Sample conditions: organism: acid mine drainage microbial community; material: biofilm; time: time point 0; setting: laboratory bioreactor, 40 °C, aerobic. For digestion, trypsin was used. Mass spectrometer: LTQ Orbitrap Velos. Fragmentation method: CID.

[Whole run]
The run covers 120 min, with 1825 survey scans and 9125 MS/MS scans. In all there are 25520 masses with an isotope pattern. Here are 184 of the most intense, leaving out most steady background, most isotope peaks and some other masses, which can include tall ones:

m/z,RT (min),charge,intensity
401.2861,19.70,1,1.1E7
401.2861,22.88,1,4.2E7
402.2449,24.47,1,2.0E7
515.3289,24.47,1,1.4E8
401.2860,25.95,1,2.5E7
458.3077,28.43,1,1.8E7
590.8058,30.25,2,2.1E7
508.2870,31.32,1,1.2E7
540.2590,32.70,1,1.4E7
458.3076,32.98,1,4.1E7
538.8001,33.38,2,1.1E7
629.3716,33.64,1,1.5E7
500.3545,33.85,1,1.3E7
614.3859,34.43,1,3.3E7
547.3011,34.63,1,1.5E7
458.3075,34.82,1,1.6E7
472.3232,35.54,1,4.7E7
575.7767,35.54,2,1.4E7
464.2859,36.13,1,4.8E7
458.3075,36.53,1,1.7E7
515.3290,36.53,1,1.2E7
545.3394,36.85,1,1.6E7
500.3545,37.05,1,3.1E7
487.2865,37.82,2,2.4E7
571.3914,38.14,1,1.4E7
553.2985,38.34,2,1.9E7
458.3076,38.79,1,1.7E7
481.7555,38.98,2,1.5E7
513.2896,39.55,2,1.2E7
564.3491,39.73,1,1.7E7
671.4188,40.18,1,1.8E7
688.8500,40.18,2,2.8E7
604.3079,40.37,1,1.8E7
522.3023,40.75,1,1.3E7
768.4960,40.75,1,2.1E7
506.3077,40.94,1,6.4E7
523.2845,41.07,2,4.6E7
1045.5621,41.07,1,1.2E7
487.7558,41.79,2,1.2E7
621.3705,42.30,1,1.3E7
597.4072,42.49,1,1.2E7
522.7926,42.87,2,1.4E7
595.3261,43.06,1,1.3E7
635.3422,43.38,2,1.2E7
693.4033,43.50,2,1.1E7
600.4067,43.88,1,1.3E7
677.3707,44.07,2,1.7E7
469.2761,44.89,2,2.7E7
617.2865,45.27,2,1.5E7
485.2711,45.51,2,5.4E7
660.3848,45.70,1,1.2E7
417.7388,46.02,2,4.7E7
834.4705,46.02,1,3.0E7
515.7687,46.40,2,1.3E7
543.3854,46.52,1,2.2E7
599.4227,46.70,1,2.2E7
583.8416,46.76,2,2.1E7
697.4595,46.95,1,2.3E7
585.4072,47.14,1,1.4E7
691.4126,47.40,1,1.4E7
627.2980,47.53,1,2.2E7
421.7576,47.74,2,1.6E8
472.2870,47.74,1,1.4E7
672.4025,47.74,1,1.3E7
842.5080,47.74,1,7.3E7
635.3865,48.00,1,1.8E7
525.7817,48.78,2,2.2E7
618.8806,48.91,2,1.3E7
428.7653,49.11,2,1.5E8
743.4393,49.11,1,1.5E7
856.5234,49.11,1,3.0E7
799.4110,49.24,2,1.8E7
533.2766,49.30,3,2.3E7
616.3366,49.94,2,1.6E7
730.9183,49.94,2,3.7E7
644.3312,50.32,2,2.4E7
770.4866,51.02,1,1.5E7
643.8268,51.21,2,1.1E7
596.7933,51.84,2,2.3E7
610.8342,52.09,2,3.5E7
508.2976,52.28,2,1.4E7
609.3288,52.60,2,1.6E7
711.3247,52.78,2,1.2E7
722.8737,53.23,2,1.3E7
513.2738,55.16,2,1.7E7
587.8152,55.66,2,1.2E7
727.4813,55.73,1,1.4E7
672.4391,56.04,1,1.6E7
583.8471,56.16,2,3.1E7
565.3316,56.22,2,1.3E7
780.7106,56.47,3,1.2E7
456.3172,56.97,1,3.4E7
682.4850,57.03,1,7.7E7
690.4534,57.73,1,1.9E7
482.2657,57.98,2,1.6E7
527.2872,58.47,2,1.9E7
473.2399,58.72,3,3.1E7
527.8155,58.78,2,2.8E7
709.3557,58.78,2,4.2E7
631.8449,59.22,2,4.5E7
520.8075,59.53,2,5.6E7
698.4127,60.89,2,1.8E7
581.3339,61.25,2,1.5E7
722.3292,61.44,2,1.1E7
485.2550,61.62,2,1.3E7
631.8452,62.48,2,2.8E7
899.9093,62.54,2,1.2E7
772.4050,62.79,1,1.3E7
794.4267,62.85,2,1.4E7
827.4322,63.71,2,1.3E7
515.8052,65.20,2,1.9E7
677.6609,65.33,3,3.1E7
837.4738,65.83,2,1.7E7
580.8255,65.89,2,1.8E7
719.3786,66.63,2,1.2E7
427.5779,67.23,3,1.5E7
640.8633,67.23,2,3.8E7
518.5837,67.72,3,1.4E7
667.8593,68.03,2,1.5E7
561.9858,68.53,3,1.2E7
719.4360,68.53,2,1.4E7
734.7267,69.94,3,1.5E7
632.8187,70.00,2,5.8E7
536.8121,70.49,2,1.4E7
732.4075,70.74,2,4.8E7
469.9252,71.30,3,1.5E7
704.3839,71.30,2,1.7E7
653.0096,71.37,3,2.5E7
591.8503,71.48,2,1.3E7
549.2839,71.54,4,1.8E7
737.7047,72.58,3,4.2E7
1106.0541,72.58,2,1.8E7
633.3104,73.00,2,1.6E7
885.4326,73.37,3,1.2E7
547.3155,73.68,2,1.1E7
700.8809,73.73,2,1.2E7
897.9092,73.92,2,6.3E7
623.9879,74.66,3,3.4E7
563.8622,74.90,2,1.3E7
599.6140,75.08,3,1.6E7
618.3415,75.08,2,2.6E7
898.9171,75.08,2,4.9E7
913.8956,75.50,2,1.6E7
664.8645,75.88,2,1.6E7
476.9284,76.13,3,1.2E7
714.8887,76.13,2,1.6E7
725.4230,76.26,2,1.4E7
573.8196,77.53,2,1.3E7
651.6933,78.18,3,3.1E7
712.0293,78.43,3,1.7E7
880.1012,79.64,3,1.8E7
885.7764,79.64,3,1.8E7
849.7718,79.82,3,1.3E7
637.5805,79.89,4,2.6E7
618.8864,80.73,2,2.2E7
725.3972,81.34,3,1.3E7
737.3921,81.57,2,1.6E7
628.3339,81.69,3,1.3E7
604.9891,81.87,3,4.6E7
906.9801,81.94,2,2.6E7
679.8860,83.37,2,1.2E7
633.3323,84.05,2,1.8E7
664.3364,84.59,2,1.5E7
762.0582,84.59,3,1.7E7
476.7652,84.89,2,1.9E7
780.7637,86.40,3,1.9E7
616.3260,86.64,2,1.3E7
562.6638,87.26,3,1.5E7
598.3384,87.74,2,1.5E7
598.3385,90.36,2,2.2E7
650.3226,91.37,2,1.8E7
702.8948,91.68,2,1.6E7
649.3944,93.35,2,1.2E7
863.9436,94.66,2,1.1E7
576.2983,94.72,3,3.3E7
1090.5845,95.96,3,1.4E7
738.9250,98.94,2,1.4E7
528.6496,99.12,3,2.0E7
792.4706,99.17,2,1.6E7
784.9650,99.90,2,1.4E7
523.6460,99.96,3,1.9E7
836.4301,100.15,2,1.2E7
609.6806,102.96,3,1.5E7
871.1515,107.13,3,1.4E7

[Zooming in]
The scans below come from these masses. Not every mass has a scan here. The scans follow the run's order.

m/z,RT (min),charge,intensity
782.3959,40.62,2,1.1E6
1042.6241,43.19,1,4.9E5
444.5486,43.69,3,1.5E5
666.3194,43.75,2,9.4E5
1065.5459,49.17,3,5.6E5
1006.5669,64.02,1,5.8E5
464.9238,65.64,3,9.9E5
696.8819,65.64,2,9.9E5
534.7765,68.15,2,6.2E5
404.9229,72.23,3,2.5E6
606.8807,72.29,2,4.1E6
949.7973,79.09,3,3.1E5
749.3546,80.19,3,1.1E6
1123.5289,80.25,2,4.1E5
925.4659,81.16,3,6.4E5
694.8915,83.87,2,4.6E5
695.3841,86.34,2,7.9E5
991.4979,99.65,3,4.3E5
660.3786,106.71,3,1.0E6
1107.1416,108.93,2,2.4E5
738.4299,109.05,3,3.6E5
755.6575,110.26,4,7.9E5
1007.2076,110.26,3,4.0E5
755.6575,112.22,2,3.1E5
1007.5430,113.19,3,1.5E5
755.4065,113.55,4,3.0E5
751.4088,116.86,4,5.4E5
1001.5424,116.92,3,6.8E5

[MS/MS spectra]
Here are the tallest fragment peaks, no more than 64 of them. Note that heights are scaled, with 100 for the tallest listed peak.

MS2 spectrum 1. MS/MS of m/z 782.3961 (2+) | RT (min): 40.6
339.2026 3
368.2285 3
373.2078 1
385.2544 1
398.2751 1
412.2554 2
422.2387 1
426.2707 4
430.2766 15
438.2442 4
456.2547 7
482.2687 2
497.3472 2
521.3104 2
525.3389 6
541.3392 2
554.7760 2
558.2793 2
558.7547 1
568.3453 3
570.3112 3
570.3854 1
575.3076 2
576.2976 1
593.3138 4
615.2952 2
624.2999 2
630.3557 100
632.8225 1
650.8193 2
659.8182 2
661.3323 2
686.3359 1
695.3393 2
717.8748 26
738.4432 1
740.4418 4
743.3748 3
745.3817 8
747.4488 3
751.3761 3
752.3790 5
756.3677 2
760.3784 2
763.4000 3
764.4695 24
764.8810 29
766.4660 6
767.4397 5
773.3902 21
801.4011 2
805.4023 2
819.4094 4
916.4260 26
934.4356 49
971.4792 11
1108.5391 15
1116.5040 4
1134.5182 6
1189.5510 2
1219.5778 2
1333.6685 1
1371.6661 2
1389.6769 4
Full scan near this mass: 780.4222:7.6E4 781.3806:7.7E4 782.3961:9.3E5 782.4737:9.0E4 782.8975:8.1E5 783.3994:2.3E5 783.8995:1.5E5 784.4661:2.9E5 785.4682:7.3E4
Ions assigned:
y4 430.2766
y6 630.3557
y7 745.3817
y9 971.4792
y10 1108.5391
y10²⁺ 554.7760
y11²⁺ 632.8225
y12²⁺ 661.3323
y13²⁺ 717.8748
b4 456.2547
b5 593.3138
b7 819.4094
b8 934.4356
b10 1134.5182
b11²⁺ 624.2999
b12²⁺ 659.8182
b13 1389.6769
b13²⁺ 695.3393
b4-H2O 438.2442
b5-H2O 575.3076
b7-H2O 801.4011
b8-H2O 916.4260
b10-H2O 1116.5040
b10-H2O²⁺ 558.7547
b11-H2O²⁺ 615.2952
b12-H2O²⁺ 650.8193
b13-H2O 1371.6661
b13-H2O²⁺ 686.3359
precursor-H2O²⁺ 773.3902
Proposed peptides: {"ELGRHPEDAELAAR": "99%"}

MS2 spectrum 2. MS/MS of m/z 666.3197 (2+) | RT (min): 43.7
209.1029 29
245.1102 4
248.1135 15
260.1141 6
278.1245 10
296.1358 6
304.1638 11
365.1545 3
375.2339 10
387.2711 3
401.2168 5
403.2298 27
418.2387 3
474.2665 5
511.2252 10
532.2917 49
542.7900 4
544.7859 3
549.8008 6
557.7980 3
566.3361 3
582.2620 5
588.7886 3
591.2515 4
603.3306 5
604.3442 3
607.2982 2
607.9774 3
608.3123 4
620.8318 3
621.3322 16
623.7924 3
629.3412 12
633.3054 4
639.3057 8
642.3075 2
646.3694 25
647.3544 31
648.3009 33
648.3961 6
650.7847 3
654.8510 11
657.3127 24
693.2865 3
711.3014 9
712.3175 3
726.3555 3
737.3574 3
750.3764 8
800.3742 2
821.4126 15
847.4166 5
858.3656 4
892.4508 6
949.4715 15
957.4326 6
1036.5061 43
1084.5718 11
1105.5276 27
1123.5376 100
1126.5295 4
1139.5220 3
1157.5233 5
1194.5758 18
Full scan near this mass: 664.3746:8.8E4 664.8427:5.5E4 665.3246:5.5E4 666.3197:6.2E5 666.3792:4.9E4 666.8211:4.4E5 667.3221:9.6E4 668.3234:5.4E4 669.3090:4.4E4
Ions assigned:
y2 304.1638
y4 474.2665
y5 621.3322
y6 750.3764
y7 821.4126
y8 892.4508
y9 949.4715
y10 1036.5061
y11 1123.5376
y12 1194.5758
b2 209.1029
b3 296.1358
b6 511.2252
b7 582.2620
b8 711.3014
b9 858.3656
b10 957.4326
b12 1157.5233
y5-H2O 603.3306
y11-H2O 1105.5276
y12-H2O²⁺ 588.7886
b3-H2O 278.1245
b4-H2O 365.1545
b8-H2O 693.2865
b12-H2O 1139.5220
precursor-H2O²⁺ 657.3127
Proposed peptides: {"HASSGAAEFVAER": "99%"}

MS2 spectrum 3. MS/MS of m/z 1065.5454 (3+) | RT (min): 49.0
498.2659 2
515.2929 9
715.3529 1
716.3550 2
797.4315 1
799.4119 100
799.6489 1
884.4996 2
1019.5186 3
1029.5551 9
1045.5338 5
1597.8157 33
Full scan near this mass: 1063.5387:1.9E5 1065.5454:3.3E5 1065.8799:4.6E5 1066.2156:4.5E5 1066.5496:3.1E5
Ions assigned: no ion series assigned
Proposed peptides: unassigned

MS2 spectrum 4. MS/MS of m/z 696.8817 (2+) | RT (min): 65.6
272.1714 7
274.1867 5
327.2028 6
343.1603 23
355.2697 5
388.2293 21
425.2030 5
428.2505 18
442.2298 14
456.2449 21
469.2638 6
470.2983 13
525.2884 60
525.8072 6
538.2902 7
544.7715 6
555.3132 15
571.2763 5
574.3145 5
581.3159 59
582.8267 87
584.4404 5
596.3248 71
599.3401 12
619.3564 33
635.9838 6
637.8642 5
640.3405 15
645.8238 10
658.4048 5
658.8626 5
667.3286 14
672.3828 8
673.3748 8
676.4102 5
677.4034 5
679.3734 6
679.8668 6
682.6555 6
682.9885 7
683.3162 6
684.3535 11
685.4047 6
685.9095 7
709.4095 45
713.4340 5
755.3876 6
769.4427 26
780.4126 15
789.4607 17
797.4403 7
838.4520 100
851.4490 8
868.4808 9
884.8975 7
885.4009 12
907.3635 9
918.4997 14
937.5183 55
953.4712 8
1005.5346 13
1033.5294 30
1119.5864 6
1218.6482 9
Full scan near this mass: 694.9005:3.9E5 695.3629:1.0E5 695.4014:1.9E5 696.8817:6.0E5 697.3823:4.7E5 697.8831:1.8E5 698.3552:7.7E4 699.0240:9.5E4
Ions assigned:
y2 274.1867
y3 388.2293
y4 525.2884
y5 596.3248
y6 709.4095
y7 838.4520
y8 937.5183
y8²⁺ 469.2638
y9²⁺ 525.8072
y10²⁺ 582.8267
y11²⁺ 640.3405
b3 343.1603
b4 456.2449
b5 555.3132
b6 684.3535
b7 797.4403
b8 868.4808
b9 1005.5346
b10 1119.5864
b11 1218.6482
y10-NH3²⁺ 574.3145
b5-NH3 538.2902
b6-NH3 667.3286
b7-NH3 780.4126
b8-NH3 851.4490
a4 428.2505
a7 769.4427
internal NLV 327.2028
internal DNLV 442.2298
Proposed peptides: {"IDNLVQ(deam)IAHNVR": "99%"}

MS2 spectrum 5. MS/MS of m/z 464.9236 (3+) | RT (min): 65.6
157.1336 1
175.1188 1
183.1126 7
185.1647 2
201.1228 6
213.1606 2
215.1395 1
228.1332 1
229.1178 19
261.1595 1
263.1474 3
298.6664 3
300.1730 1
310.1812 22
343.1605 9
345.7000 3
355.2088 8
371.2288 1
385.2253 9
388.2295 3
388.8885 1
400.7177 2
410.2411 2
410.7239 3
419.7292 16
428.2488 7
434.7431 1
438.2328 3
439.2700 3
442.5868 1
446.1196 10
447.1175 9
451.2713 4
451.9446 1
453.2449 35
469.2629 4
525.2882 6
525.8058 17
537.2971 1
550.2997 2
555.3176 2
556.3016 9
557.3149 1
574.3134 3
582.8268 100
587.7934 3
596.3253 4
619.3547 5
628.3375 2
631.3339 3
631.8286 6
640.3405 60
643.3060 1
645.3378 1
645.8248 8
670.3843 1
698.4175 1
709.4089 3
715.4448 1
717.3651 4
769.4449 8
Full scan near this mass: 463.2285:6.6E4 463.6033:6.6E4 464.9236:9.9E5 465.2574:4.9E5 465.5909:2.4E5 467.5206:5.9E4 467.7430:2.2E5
The same neutral mass as scan 4, in a different charge state and at about the same time. The peaks in common include scan 4's y3, y4, y5, y6, y8²⁺, y9²⁺, y10²⁺ and y11²⁺.
Ions assigned:
y1 175.1188
y3 388.2295
y4 525.2882
y4²⁺ 263.1474
y5 596.3253
y5²⁺ 298.6664
y6 709.4089
y6²⁺ 355.2088
y7²⁺ 419.7292
y8²⁺ 469.2629
y9²⁺ 525.8058
y10²⁺ 582.8268
y10³⁺ 388.8885
y11²⁺ 640.3405
b2 229.1178
b3 343.1605
b5 555.3176
y10-NH3²⁺ 574.3134
y11-H2O²⁺ 631.3339
y11-NH3²⁺ 631.8286
b4-H2O 438.2328
b5-H2O 537.2971
a2 201.1228
internal LV-CO 185.1647
internal LV 213.1606
internal NL 228.1332
Proposed peptides: {"IDNLVQ(deam)IAHNVR": "99%"}

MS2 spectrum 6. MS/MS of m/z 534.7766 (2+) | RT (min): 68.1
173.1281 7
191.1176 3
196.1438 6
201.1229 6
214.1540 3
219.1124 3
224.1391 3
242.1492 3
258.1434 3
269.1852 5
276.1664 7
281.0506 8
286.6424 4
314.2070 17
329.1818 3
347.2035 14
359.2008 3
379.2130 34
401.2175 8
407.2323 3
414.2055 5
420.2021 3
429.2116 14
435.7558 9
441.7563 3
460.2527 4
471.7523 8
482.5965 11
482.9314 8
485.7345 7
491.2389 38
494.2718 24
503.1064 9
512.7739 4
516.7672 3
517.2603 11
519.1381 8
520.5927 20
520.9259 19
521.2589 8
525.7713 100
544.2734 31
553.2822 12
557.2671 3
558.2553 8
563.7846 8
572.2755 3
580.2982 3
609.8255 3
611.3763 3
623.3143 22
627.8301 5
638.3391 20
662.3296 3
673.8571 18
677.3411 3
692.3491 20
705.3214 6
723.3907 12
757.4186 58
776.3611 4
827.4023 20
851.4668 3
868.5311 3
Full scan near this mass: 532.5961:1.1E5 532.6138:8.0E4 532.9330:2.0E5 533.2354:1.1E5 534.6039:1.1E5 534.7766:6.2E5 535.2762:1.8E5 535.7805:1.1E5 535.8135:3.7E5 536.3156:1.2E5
Ions assigned:
y2 276.1664
y3 347.2035
y4 494.2718
y5 623.3143
y7 827.4023
y7²⁺ 414.2055
b2 242.1492
b2-H2O 224.1391
b4-NH3 429.2116
b5-H2O 557.2671
b5-NH3 558.2553
b6-NH3 705.3214
b7-NH3 776.3611
a2 214.1540
precursor-H2O²⁺ 525.7713
Proposed peptides: {"QIGFEFATR": "90%"}

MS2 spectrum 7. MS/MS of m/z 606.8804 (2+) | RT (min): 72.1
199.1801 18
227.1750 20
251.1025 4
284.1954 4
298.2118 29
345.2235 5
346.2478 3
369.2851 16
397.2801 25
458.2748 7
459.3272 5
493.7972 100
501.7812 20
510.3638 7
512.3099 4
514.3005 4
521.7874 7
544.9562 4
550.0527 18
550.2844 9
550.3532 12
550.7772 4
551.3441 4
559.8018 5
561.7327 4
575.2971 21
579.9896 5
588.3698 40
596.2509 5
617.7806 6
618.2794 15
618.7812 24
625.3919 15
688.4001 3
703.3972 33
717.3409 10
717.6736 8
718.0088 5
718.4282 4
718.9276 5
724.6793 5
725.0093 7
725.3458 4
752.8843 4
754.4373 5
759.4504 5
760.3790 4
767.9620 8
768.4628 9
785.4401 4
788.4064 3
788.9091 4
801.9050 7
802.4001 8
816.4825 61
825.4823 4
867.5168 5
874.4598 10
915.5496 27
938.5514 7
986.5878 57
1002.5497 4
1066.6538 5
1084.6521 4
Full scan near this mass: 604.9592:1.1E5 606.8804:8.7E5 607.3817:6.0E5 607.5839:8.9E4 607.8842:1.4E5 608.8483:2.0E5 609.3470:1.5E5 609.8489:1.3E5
Ions assigned:
y3 346.2478
y4 459.3272
y5 588.3698
y6 703.3972
y7 816.4825
y8 915.5496
y8²⁺ 458.2748
y9 986.5878
y9²⁺ 493.7972
b2 227.1750
b3 298.2118
b4 397.2801
b5 510.3638
b6 625.3919
b7 754.4373
b8 867.5168
b9 938.5514
b10 1066.6538
a2 199.1801
a4 369.2851
internal LAV 284.1954
Proposed peptides: {"LLAVIDEIAKK": "99%"}

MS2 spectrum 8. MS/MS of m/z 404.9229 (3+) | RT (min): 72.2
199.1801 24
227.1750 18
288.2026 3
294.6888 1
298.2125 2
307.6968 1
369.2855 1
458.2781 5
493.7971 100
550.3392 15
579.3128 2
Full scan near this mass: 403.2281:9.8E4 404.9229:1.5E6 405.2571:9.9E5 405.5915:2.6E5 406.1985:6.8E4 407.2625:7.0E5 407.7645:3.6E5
Same neutral mass as scan 7, in a different charge state and at about the same time. Recurring here: that scan's b2, b3, y8²⁺ and y9²⁺.
Ions assigned:
y5²⁺ 294.6888
y8²⁺ 458.2781
y9²⁺ 493.7971
y10²⁺ 550.3392
b2 227.1750
b3 298.2125
a2 199.1801
Proposed peptides: {"LLAVIDEIAKK": "90%"}

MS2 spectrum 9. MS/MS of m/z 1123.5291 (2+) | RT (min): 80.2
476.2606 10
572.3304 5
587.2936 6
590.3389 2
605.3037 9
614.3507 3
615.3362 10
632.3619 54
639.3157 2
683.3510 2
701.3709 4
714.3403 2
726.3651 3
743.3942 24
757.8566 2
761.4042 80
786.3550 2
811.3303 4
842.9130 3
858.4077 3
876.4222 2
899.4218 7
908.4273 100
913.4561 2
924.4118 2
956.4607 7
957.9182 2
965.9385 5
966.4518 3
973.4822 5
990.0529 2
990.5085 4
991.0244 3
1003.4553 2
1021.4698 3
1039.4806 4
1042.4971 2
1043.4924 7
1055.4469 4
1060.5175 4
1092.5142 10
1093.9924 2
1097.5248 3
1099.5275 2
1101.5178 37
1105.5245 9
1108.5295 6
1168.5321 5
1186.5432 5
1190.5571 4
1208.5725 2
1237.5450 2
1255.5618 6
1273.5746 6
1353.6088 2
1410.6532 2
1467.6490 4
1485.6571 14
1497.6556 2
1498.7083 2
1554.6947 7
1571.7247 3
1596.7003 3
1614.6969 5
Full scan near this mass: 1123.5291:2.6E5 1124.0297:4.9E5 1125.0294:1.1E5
Ions assigned:
y5 632.3619
y6 761.4042
y8 973.4822
y9 1060.5175
y12²⁺ 714.3403
y13²⁺ 757.8566
y14 1571.7247
y15²⁺ 842.9130
y16²⁺ 908.4273
y17²⁺ 965.9385
b10 1039.4806
b11 1186.5432
b12 1273.5746
b14 1485.6571
b15 1614.6969
y5-NH3 615.3362
y6-H2O 743.3942
y8-NH3 956.4607
y9-H2O 1042.4971
y9-NH3 1043.4924
y10-NH3 1190.5571
y12-NH3 1410.6532
y14-NH3 1554.6947
y16-H2O²⁺ 899.4218
b9-H2O 858.4077
b10-H2O 1021.4698
b11-H2O 1168.5321
b12-H2O 1255.5618
b14-H2O 1467.6490
b15-H2O 1596.7003
Proposed peptides: {"TTLDMIGSGYFSPDEPGRFR": "99%"}

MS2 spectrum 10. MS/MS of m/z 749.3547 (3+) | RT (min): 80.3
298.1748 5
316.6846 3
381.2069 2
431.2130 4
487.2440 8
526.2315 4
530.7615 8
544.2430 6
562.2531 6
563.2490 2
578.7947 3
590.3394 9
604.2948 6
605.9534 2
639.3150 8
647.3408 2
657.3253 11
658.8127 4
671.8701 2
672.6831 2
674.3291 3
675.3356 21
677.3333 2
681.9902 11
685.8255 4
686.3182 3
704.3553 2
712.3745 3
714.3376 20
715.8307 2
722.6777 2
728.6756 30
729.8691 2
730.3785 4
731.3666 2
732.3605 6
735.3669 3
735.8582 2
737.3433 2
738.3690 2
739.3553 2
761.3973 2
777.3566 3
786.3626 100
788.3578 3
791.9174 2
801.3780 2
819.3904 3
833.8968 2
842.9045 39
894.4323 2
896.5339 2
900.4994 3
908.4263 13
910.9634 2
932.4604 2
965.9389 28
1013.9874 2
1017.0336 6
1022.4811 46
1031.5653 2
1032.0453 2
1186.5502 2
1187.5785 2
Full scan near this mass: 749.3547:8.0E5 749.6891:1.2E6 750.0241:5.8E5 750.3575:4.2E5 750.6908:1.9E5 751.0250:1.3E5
The same neutral mass as scan 9, in a different charge state and at about the same time. Shared peaks include that scan's b11, y6, y12²⁺, y15²⁺, y16²⁺ and y17²⁺.
Ions assigned:
y5²⁺ 316.6846
y6 761.3973
y6²⁺ 381.2069
y8²⁺ 487.2440
y9²⁺ 530.7615
y10²⁺ 604.2948
y11²⁺ 685.8255
y12²⁺ 714.3376
y14²⁺ 786.3626
y15²⁺ 842.9045
y16²⁺ 908.4263
y17²⁺ 965.9389
y18²⁺ 1022.4811
y18³⁺ 681.9902
b4 431.2130
b5 562.2531
b6 675.3356
b7 732.3605
b8 819.3904
b11 1186.5502
y14-H2O²⁺ 777.3566
y15-H2O²⁺ 833.8968
b3-H2O 298.1748
b5-H2O 544.2430
b6-H2O 657.3253
b8-H2O 801.3780
a6 647.3408
Proposed peptides: {"TTLDMIGSGYFSPDEPGRFR": "99%"}

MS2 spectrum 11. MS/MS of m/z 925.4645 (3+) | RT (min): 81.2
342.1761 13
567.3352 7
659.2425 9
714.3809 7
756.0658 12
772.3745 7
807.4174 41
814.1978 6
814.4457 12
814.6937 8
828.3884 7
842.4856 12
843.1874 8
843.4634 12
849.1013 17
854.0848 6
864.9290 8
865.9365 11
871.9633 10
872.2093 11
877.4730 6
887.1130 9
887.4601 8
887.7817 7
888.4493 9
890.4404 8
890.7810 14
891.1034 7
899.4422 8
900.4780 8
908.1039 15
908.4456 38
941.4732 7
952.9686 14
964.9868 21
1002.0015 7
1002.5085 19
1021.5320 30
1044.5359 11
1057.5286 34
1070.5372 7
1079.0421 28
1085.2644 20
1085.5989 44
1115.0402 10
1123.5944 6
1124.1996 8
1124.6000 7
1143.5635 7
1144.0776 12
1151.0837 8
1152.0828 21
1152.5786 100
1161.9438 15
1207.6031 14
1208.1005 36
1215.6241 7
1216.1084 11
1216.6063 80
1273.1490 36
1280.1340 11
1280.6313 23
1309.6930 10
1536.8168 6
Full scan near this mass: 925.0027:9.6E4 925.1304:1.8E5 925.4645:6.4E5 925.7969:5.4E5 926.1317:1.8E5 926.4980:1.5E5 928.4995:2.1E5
Ions assigned:
y6 714.3809
y9 1044.5359
y14²⁺ 807.4174
y15²⁺ 864.9290
y16²⁺ 908.4456
y17²⁺ 964.9868
y18²⁺ 1021.5320
y19²⁺ 1079.0421
y20²⁺ 1152.5786
y21²⁺ 1216.6063
y22²⁺ 1273.1490
y22³⁺ 849.1013
y23³⁺ 887.1130
b3 342.1761
y16-H2O²⁺ 899.4422
y19-NH3²⁺ 1070.5372
y20-H2O²⁺ 1143.5635
y21-H2O²⁺ 1207.6031
y21-NH3²⁺ 1208.1005
b7-NH3 828.3884
b8-NH3 941.4732
Proposed peptides: {"NNLQFDLLSDGNREISDKYGALYK with an M+1 precursor": "99%"}

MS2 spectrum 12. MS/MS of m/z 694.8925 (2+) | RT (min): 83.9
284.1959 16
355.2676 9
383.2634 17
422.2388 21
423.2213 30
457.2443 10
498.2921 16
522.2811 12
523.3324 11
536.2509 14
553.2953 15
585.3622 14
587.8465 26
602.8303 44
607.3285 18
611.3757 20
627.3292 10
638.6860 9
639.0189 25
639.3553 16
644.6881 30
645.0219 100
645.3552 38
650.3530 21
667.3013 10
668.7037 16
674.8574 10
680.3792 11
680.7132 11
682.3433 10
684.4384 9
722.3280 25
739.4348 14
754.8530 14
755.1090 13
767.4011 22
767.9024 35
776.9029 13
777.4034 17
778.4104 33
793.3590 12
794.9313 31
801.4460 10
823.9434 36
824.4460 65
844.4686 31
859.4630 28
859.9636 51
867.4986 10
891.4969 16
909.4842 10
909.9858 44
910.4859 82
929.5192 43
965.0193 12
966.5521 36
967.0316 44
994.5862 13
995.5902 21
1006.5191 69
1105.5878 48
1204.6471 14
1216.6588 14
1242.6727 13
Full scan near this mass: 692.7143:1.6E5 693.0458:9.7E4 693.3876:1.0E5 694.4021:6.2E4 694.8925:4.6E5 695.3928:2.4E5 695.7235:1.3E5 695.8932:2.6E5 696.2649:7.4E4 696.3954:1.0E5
Ions assigned:
y3 423.2213
y5 650.3530
y6 778.4104
y7 891.4969
y8 1006.5191
y9 1105.5878
y9²⁺ 553.2953
y10 1204.6471
y10²⁺ 602.8303
b3 284.1959
b4 383.2634
b5 498.2921
b6 611.3757
b7 739.4348
b8 867.4986
b9 966.5521
b11 1242.6727
a4 355.2676
Proposed peptides: {"IAVVDIQQVFQ(deam)K": "85%", "IAVVDIQQ(deam)VFQK": "10%"}
The peaks do not settle the modification site.

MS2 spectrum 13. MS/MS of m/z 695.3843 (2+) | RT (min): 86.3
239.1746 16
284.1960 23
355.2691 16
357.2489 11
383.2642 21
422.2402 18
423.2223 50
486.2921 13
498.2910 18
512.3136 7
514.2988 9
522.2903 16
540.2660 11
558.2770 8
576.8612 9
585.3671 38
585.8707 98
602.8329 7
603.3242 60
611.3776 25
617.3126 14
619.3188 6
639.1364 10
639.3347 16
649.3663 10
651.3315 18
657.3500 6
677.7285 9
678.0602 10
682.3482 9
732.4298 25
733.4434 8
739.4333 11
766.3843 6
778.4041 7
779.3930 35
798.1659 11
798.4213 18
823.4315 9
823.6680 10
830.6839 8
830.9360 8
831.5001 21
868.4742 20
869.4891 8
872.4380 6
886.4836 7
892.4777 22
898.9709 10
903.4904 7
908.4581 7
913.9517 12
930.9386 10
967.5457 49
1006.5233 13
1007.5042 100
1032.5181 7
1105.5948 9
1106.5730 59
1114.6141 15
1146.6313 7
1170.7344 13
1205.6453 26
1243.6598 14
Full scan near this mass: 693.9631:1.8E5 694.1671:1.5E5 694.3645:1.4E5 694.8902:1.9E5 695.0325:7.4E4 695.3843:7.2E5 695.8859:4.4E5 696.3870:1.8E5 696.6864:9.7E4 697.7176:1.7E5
Against scan 12, this peptide measures about 0.98 Da heavier. The peaks in common include scan 12's b3, b4, b5, b6, b7 and y3. Moved by the same mass: that scan's b8 to 868.4742, b9 to 967.5457, b11 to 1243.6598, y5 to 651.3315, y6 to 779.3930.
Ions assigned:
y3 423.2223
y4 522.2903
y5 651.3315
y6 779.3930
y7 892.4777
y8 1007.5042
y9 1106.5730
y10 1205.6453
y10²⁺ 603.3242
b3 284.1960
b4 383.2642
b5 498.2910
b6 611.3776
b7 739.4333
b8 868.4742
b9 967.5457
b10 1114.6141
b11 1243.6598
a4 355.2691
Proposed peptides: {"IAVVDIQQ(deam)VFQ(deam)K": "98%"}

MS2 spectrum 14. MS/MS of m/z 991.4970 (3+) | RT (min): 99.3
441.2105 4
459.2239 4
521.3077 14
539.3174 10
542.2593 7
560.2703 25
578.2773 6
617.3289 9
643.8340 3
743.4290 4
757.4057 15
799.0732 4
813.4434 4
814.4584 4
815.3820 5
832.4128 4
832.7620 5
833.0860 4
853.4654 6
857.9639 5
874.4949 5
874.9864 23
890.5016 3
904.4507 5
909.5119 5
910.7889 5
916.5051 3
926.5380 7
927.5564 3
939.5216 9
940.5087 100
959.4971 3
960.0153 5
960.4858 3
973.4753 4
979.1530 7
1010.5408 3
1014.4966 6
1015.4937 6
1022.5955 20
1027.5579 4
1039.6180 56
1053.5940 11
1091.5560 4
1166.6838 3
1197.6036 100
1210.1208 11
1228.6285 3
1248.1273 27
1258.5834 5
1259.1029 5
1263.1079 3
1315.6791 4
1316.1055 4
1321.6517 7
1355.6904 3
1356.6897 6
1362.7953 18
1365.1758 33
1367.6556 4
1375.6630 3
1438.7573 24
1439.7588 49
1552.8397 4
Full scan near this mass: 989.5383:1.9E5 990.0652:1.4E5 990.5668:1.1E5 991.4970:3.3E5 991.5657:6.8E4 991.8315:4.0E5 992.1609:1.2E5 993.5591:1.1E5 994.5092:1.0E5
Ions assigned: no ion series assigned
Proposed peptides: no reliable match

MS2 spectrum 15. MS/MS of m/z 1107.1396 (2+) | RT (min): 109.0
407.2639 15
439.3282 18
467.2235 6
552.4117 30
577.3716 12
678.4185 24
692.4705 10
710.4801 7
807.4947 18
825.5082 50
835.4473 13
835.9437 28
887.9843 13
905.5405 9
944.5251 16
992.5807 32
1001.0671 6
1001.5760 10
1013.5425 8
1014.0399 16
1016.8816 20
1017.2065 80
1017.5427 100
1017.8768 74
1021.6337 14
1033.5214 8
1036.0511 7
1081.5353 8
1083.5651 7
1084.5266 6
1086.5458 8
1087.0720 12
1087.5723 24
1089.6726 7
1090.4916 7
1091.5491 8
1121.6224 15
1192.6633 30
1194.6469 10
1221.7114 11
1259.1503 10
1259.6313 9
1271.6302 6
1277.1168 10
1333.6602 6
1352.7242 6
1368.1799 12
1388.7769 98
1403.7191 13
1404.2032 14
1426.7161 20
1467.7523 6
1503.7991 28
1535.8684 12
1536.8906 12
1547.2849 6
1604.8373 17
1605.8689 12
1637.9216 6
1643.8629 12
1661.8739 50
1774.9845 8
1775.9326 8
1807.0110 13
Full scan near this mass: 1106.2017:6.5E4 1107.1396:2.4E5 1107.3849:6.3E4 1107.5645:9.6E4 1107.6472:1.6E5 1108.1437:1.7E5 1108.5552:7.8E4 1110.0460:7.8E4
Ions assigned:
y3 407.2639
y5 577.3716
y6 678.4185
y8 905.5405
y9 992.5807
y10 1121.6224
y11 1192.6633
y13 1388.7769
y14 1503.7991
y15 1604.8373
y16 1661.8739
y17²⁺ 887.9843
y18²⁺ 944.5251
y19²⁺ 1001.0671
b4 439.3282
b5 552.4117
b7 710.4801
b8 825.5082
b10 1021.6337
b12 1221.7114
b15 1535.8684
b18 1807.0110
y16-H2O 1643.8629
b7-H2O 692.4705
b8-H2O 807.4947
y19²⁺ M+1 1001.5760
Proposed peptides: {"VILLIGTDPVAESNITGLFLK": "99%"}

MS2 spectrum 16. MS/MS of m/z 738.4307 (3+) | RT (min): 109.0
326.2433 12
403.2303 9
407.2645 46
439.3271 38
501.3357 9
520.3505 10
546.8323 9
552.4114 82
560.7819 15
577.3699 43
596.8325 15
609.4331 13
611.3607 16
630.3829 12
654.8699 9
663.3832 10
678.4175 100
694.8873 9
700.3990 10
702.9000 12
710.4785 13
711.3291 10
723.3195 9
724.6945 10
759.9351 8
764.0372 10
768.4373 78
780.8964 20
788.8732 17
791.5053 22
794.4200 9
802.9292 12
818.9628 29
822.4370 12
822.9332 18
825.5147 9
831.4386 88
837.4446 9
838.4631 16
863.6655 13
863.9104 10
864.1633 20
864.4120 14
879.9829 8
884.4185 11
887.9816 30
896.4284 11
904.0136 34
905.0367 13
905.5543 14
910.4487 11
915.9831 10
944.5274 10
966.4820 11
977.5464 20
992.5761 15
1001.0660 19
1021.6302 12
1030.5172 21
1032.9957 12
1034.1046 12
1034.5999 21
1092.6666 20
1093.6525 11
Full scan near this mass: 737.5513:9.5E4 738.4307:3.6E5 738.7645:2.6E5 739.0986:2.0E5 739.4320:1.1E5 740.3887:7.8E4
The same neutral mass as scan 15, in a different charge state and at about the same time. Shared peaks include scan 15's b10, y3, y5, y6, y9, y17²⁺, y18²⁺ and y19²⁺.
Ions assigned:
y3 407.2645
y4 520.3505
y5 577.3699
y6 678.4175
y7 791.5053
y9 992.5761
y11²⁺ 596.8325
y13²⁺ 694.8873
y15²⁺ 802.9292
y16²⁺ 831.4386
y17²⁺ 887.9816
y18²⁺ 944.5274
y19²⁺ 1001.0660
b3 326.2433
b4 439.3271
b5 552.4114
b6 609.4331
b7 710.4785
b8 825.5147
b10 1021.6302
b11 1092.6666
y15-NH3²⁺ 794.4200
y16-H2O²⁺ 822.4370
y16-NH3²⁺ 822.9332
Proposed peptides: {"VILLIGTDPVAESNITGLFLK": "99%"}

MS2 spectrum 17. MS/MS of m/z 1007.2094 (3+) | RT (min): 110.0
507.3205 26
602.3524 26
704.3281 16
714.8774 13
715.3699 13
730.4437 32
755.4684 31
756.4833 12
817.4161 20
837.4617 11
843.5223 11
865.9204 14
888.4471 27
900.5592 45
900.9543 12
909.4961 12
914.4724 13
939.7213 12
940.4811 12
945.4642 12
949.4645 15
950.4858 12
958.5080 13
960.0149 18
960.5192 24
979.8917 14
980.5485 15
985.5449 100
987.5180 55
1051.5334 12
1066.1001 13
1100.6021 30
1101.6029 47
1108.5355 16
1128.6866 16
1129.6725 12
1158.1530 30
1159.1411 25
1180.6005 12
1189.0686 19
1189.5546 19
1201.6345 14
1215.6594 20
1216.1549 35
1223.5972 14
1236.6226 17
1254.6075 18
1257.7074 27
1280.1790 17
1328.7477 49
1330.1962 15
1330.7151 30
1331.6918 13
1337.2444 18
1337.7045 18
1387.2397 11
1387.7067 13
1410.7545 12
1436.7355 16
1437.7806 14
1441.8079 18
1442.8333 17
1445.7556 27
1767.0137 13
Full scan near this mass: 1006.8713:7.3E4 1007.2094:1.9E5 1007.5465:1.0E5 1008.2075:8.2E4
Ions assigned:
y5 602.3524
y6 730.4437
y7 843.5223
y8 900.5592
y9²⁺ 507.3205
y11 1257.7074
y12 1328.7477
y13 1441.8079
y15²⁺ 837.4617
y17²⁺ 909.4961
y18²⁺ 960.0149
y20²⁺ 1066.1001
y21²⁺ 1101.6029
y22²⁺ 1158.1530
y23²⁺ 1215.6594
y24²⁺ 1280.1790
y27²⁺ 1445.7556
b6 704.3281
b7 817.4161
b8 888.4471
b9 987.5180
b10 1100.6021
b11 1201.6345
b25²⁺ 1330.1962
b26²⁺ 1387.2397
b27²⁺ 1436.7355
b14-H2O²⁺ 714.8774
b14-NH3²⁺ 715.3699
b20-NH3²⁺ 1051.5334
precursor-CH4SO³⁺ 985.5449
y18²⁺ M+1 960.5192
y23²⁺ M+1 1216.1549
Proposed peptides: {"KAM(ox)LEDIAVLTSGTMIAEDLGLKLENVK with an M+1 precursor": "99%"}

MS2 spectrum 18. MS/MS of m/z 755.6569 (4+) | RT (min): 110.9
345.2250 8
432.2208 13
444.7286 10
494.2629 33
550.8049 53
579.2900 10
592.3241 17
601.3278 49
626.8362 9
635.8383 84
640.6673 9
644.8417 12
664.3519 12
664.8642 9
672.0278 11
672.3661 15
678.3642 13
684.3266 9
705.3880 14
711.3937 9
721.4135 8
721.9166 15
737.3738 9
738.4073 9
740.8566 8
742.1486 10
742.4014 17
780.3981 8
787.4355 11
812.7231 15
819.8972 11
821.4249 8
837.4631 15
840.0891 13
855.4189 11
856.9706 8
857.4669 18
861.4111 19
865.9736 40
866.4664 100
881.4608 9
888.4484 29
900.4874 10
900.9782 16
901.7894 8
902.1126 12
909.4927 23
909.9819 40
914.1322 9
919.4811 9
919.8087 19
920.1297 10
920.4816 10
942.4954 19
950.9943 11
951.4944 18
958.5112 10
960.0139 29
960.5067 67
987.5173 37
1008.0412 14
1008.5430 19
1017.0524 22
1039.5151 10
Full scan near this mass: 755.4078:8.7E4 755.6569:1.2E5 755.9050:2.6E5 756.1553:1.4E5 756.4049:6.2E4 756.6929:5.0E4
Ions assigned:
y13²⁺ 721.4135
y15²⁺ 837.4631
y16²⁺ 865.9736
y17²⁺ 909.4927
y18²⁺ 960.0139
b8 888.4484
b8²⁺ 444.7286
b9 987.5173
b9²⁺ 494.2629
b10²⁺ 550.8049
b11²⁺ 601.3278
b12²⁺ 644.8417
b17²⁺ 881.4608
y16-H2O²⁺ 856.9706
y16-NH3²⁺ 857.4669
y17-H2O²⁺ 900.4874
y17-NH3²⁺ 900.9782
y18-NH3²⁺ 951.4944
y19-NH3²⁺ 1008.0412
b11-H2O²⁺ 592.3241
b12-H2O²⁺ 635.8383
b13-H2O²⁺ 664.3519
b15-H2O²⁺ 780.3981
y13²⁺ M+1 721.9166
y19-NH3²⁺ M+1 1008.5430
Proposed peptides: {"KAM(ox)LEDIAVLTSGTMIAEDLGLKLENVK with an M+1 precursor": "90%"}

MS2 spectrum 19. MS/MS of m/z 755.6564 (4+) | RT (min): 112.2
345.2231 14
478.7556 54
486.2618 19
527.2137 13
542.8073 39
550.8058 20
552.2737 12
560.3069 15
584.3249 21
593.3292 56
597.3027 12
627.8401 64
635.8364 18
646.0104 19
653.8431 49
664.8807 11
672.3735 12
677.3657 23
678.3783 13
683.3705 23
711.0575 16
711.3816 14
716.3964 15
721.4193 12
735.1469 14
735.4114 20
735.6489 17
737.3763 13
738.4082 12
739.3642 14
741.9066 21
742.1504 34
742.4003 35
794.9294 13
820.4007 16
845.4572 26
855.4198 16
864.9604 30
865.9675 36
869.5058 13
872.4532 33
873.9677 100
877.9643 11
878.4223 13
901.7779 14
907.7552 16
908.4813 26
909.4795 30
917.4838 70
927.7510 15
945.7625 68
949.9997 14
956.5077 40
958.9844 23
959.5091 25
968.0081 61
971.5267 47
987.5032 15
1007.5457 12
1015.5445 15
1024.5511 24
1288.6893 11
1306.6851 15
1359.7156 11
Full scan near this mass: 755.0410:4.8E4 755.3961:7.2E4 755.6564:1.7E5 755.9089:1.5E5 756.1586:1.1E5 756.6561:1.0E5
Ions assigned:
y12²⁺ 664.8807
y13²⁺ 721.4193
y14²⁺ 794.9294
y15²⁺ 845.4572
y16²⁺ 873.9677
y17²⁺ 917.4838
y18²⁺ 968.0081
y19²⁺ 1024.5511
y19³⁺ 683.3705
y20³⁺ 716.3964
b8 872.4532
b9 971.5267
b9²⁺ 486.2618
b10²⁺ 542.8073
b11²⁺ 593.3292
y16-H2O²⁺ 864.9604
y17-H2O²⁺ 908.4813
y19-H2O²⁺ 1015.5445
b8-NH3 855.4198
b11-H2O²⁺ 584.3249
b12-H2O²⁺ 627.8401
Proposed peptides: {"KAMLEDIAVLTSGTM(ox)IAEDLGLKLENVK with an M+1 precursor": "90%"}

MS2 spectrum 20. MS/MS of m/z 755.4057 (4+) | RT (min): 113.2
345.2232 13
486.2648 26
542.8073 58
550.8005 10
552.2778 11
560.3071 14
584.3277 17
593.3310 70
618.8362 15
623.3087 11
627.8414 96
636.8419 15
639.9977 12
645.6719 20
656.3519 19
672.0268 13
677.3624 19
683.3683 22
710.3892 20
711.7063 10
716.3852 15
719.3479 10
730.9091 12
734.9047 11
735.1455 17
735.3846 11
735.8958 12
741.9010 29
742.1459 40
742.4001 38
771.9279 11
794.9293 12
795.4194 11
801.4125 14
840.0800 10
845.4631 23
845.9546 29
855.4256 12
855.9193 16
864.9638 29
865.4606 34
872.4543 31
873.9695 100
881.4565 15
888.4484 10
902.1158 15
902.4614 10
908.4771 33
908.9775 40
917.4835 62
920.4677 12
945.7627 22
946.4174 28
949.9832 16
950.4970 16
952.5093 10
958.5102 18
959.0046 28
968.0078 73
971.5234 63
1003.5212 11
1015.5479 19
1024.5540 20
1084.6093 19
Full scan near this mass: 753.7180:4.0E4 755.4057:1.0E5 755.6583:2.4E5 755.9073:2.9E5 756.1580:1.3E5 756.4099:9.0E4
Ions assigned:
y14²⁺ 794.9293
y15²⁺ 845.4631
y16²⁺ 873.9695
y17²⁺ 917.4835
y18²⁺ 968.0078
y18³⁺ 645.6719
y19²⁺ 1024.5540
y19³⁺ 683.3683
y20³⁺ 716.3852
b7 801.4125
b8 872.4543
b9 971.5234
b9²⁺ 486.2648
b10 1084.6093
b10²⁺ 542.8073
b11²⁺ 593.3310
b12²⁺ 636.8419
b16²⁺ 845.9546
b17²⁺ 881.4565
y16-H2O²⁺ 864.9638
y16-NH3²⁺ 865.4606
y17-H2O²⁺ 908.4771
y17-NH3²⁺ 908.9775
y18-H2O²⁺ 959.0046
y19-H2O²⁺ 1015.5479
b8-NH3 855.4256
b11-H2O²⁺ 584.3277
b12-H2O²⁺ 627.8414
b13-H2O²⁺ 656.3519
Proposed peptides: {"KAMLEDIAVLTSGTM(ox)IAEDLGLKLENVK": "90%"}

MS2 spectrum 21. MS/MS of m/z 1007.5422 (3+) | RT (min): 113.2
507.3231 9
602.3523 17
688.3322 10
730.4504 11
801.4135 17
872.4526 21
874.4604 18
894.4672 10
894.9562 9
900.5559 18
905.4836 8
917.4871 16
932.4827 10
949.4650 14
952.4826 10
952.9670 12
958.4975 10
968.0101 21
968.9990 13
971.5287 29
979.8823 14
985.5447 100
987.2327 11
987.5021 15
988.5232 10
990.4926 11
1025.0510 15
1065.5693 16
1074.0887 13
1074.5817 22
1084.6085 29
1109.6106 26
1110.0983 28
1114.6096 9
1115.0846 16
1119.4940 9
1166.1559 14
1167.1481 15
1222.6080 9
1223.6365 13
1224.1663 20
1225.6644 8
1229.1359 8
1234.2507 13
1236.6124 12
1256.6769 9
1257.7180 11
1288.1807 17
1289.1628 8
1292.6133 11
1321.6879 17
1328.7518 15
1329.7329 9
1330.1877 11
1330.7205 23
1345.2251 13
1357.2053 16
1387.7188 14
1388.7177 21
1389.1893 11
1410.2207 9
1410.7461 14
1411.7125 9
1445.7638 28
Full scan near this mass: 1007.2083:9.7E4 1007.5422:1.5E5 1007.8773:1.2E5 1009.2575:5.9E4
Ions assigned:
y5 602.3523
y6 730.4504
y8 900.5559
y9²⁺ 507.3231
y11 1257.7180
y12 1328.7518
y17²⁺ 917.4871
y18²⁺ 968.0101
y20²⁺ 1074.0887
y21²⁺ 1109.6106
y22²⁺ 1166.1559
y23²⁺ 1223.6365
y24²⁺ 1288.1807
y26²⁺ 1410.2207
y27²⁺ 1445.7638
b6 688.3322
b7 801.4135
b8 872.4526
b9 971.5287
b10 1084.6085
b13 1329.7329
b25²⁺ 1330.1877
y20-NH3²⁺ 1065.5693
b24-H2O²⁺ 1256.6769
b25-NH3²⁺ 1321.6879
precursor-CH4SO³⁺ 985.5447
y20²⁺ M+1 1074.5817
Proposed peptides: {"KAMLEDIAVLTSGTM(ox)IAEDLGLKLENVK with an M+2 precursor": "99%"}

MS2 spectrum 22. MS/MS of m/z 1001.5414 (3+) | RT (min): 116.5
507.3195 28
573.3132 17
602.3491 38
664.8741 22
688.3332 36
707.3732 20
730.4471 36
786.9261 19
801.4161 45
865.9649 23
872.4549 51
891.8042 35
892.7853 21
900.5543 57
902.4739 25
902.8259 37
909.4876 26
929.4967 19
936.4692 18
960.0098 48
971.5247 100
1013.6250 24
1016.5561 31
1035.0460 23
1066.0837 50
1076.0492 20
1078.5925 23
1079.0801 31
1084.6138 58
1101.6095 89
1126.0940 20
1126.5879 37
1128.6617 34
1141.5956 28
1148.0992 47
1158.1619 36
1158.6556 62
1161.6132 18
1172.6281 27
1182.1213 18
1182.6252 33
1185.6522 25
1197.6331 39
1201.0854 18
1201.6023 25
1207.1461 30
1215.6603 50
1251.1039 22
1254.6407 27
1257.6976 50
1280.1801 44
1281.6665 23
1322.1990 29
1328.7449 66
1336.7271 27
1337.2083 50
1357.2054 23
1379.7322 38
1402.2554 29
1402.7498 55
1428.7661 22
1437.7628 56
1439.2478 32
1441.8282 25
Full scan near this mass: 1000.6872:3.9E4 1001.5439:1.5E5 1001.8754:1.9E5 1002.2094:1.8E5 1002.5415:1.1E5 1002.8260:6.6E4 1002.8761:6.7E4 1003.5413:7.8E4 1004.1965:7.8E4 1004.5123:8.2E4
Relative to scan 20, the neutral mass is about 15.99 Da lighter. Recurring here: scan 20's b7, b8, b9 and b10. Shifted by that mass, divided by the ion's charge: scan 20's y14²⁺ to 786.9261, y16²⁺ to 865.9649, y17²⁺ to 909.4876, y18²⁺ to 960.0098, y19²⁺ to 1016.5561.
Ions assigned:
y5 602.3491
y6 730.4471
y8 900.5543
y9 1013.6250
y9²⁺ 507.3195
y10 1128.6617
y11 1257.6976
y12 1328.7449
y12²⁺ 664.8741
y13 1441.8282
y14²⁺ 786.9261
y16²⁺ 865.9649
y17²⁺ 909.4876
y18²⁺ 960.0098
y19²⁺ 1016.5561
y20²⁺ 1066.0837
y21²⁺ 1101.6095
y22²⁺ 1158.1619
y23²⁺ 1215.6603
y24²⁺ 1280.1801
y25²⁺ 1336.7271
y26²⁺ 1402.2554
y27²⁺ 1437.7628
b5 573.3132
b6 688.3332
b7 801.4161
b8 872.4549
b9 971.5247
b10 1084.6138
b11 1185.6522
b25²⁺ 1322.1990
b27²⁺ 1428.7661
y23-NH3²⁺ 1207.1461
b14-NH3²⁺ 707.3732
y22²⁺ M+1 1158.6556
y26²⁺ M+1 1402.7498
Proposed peptides: {"KAMLEDIAVLTSGTMIAEDLGLKLENVK": "99%"}

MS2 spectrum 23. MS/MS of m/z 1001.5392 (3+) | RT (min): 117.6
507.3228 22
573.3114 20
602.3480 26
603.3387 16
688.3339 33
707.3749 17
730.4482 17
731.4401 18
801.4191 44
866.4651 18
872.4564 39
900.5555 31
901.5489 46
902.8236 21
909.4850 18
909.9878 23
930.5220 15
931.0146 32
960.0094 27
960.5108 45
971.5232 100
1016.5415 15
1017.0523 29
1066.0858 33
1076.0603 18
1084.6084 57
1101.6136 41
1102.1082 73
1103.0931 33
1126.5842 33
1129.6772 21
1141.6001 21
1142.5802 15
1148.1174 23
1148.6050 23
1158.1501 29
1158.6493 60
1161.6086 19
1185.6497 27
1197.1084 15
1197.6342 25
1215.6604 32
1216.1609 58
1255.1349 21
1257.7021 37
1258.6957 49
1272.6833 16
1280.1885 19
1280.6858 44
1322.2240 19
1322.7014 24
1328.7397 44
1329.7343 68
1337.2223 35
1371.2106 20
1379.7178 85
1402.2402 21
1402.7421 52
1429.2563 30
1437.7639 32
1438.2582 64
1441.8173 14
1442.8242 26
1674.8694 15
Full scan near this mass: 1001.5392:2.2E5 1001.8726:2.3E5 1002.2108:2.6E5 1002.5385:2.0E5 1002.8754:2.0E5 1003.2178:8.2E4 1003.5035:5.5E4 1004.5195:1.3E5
Same precursor as scan 22. The peaks in common include scan 22's y19²⁺, y20²⁺, y21²⁺, y22²⁺, y23²⁺, y24²⁺, y26²⁺ and y27²⁺.
Ions assigned:
y5 602.3480
y6 730.4482
y8 900.5555
y9²⁺ 507.3228
y11 1257.7021
y12 1328.7397
y13 1441.8173
y17²⁺ 909.4850
y18²⁺ 960.0094
y19²⁺ 1016.5415
y20²⁺ 1066.0858
y21²⁺ 1101.6136
y22²⁺ 1158.1501
y23²⁺ 1215.6604
y24²⁺ 1280.1885
y26²⁺ 1402.2402
y27²⁺ 1437.7639
b5 573.3114
b6 688.3339
b7 801.4191
b8 872.4564
b9 971.5232
b10 1084.6084
b11 1185.6497
b12 1272.6833
b16 1674.8694
b25²⁺ 1322.2240
y27-NH3²⁺ 1429.2563
b14-NH3²⁺ 707.3749
y17²⁺ M+1 909.9878
y18²⁺ M+1 960.5108
y19²⁺ M+1 1017.0523
y21²⁺ M+1 1102.1082
y22²⁺ M+1 1158.6493
y23²⁺ M+1 1216.1609
y11 M+1 1258.6957
y24²⁺ M+1 1280.6858
y12 M+1 1329.7343
y26²⁺ M+1 1402.7421
y27²⁺ M+1 1438.2582
Proposed peptides: {"KAMLEDIAVLTSGTMIAEDLGLKLENVK": "99%"}

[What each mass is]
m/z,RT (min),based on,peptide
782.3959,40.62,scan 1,ELGRHPEDAELAAR
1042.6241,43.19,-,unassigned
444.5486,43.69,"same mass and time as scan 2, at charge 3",HASSGAAEFVAER
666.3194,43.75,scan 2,HASSGAAEFVAER
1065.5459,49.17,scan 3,unassigned
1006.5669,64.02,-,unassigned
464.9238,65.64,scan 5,IDNLVQ(deam)IAHNVR
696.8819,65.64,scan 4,IDNLVQ(deam)IAHNVR
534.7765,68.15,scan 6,QIGFEFATR
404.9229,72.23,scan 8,LLAVIDEIAKK
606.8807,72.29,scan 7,LLAVIDEIAKK
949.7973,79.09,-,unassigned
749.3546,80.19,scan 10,TTLDMIGSGYFSPDEPGRFR
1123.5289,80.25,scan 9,TTLDMIGSGYFSPDEPGRFR
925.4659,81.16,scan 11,NNLQFDLLSDGNREISDKYGALYK with an M+1 precursor
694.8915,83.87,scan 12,IAVVDIQQVFQ(deam)K (site uncertain)
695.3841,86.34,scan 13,IAVVDIQQ(deam)VFQ(deam)K
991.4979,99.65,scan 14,unassigned
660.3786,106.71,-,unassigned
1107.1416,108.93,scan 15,VILLIGTDPVAESNITGLFLK
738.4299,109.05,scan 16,VILLIGTDPVAESNITGLFLK
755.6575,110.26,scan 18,KAM(ox)LEDIAVLTSGTMIAEDLGLKLENVK with an M+1 precursor
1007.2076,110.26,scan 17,KAM(ox)LEDIAVLTSGTMIAEDLGLKLENVK with an M+1 precursor
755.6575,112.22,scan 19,KAMLEDIAVLTSGTM(ox)IAEDLGLKLENVK with an M+1 precursor
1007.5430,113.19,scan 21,KAMLEDIAVLTSGTM(ox)IAEDLGLKLENVK with an M+2 precursor
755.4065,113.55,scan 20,KAMLEDIAVLTSGTM(ox)IAEDLGLKLENVK
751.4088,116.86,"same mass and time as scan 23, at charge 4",KAMLEDIAVLTSGTMIAEDLGLKLENVK
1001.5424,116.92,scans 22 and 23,KAMLEDIAVLTSGTMIAEDLGLKLENVK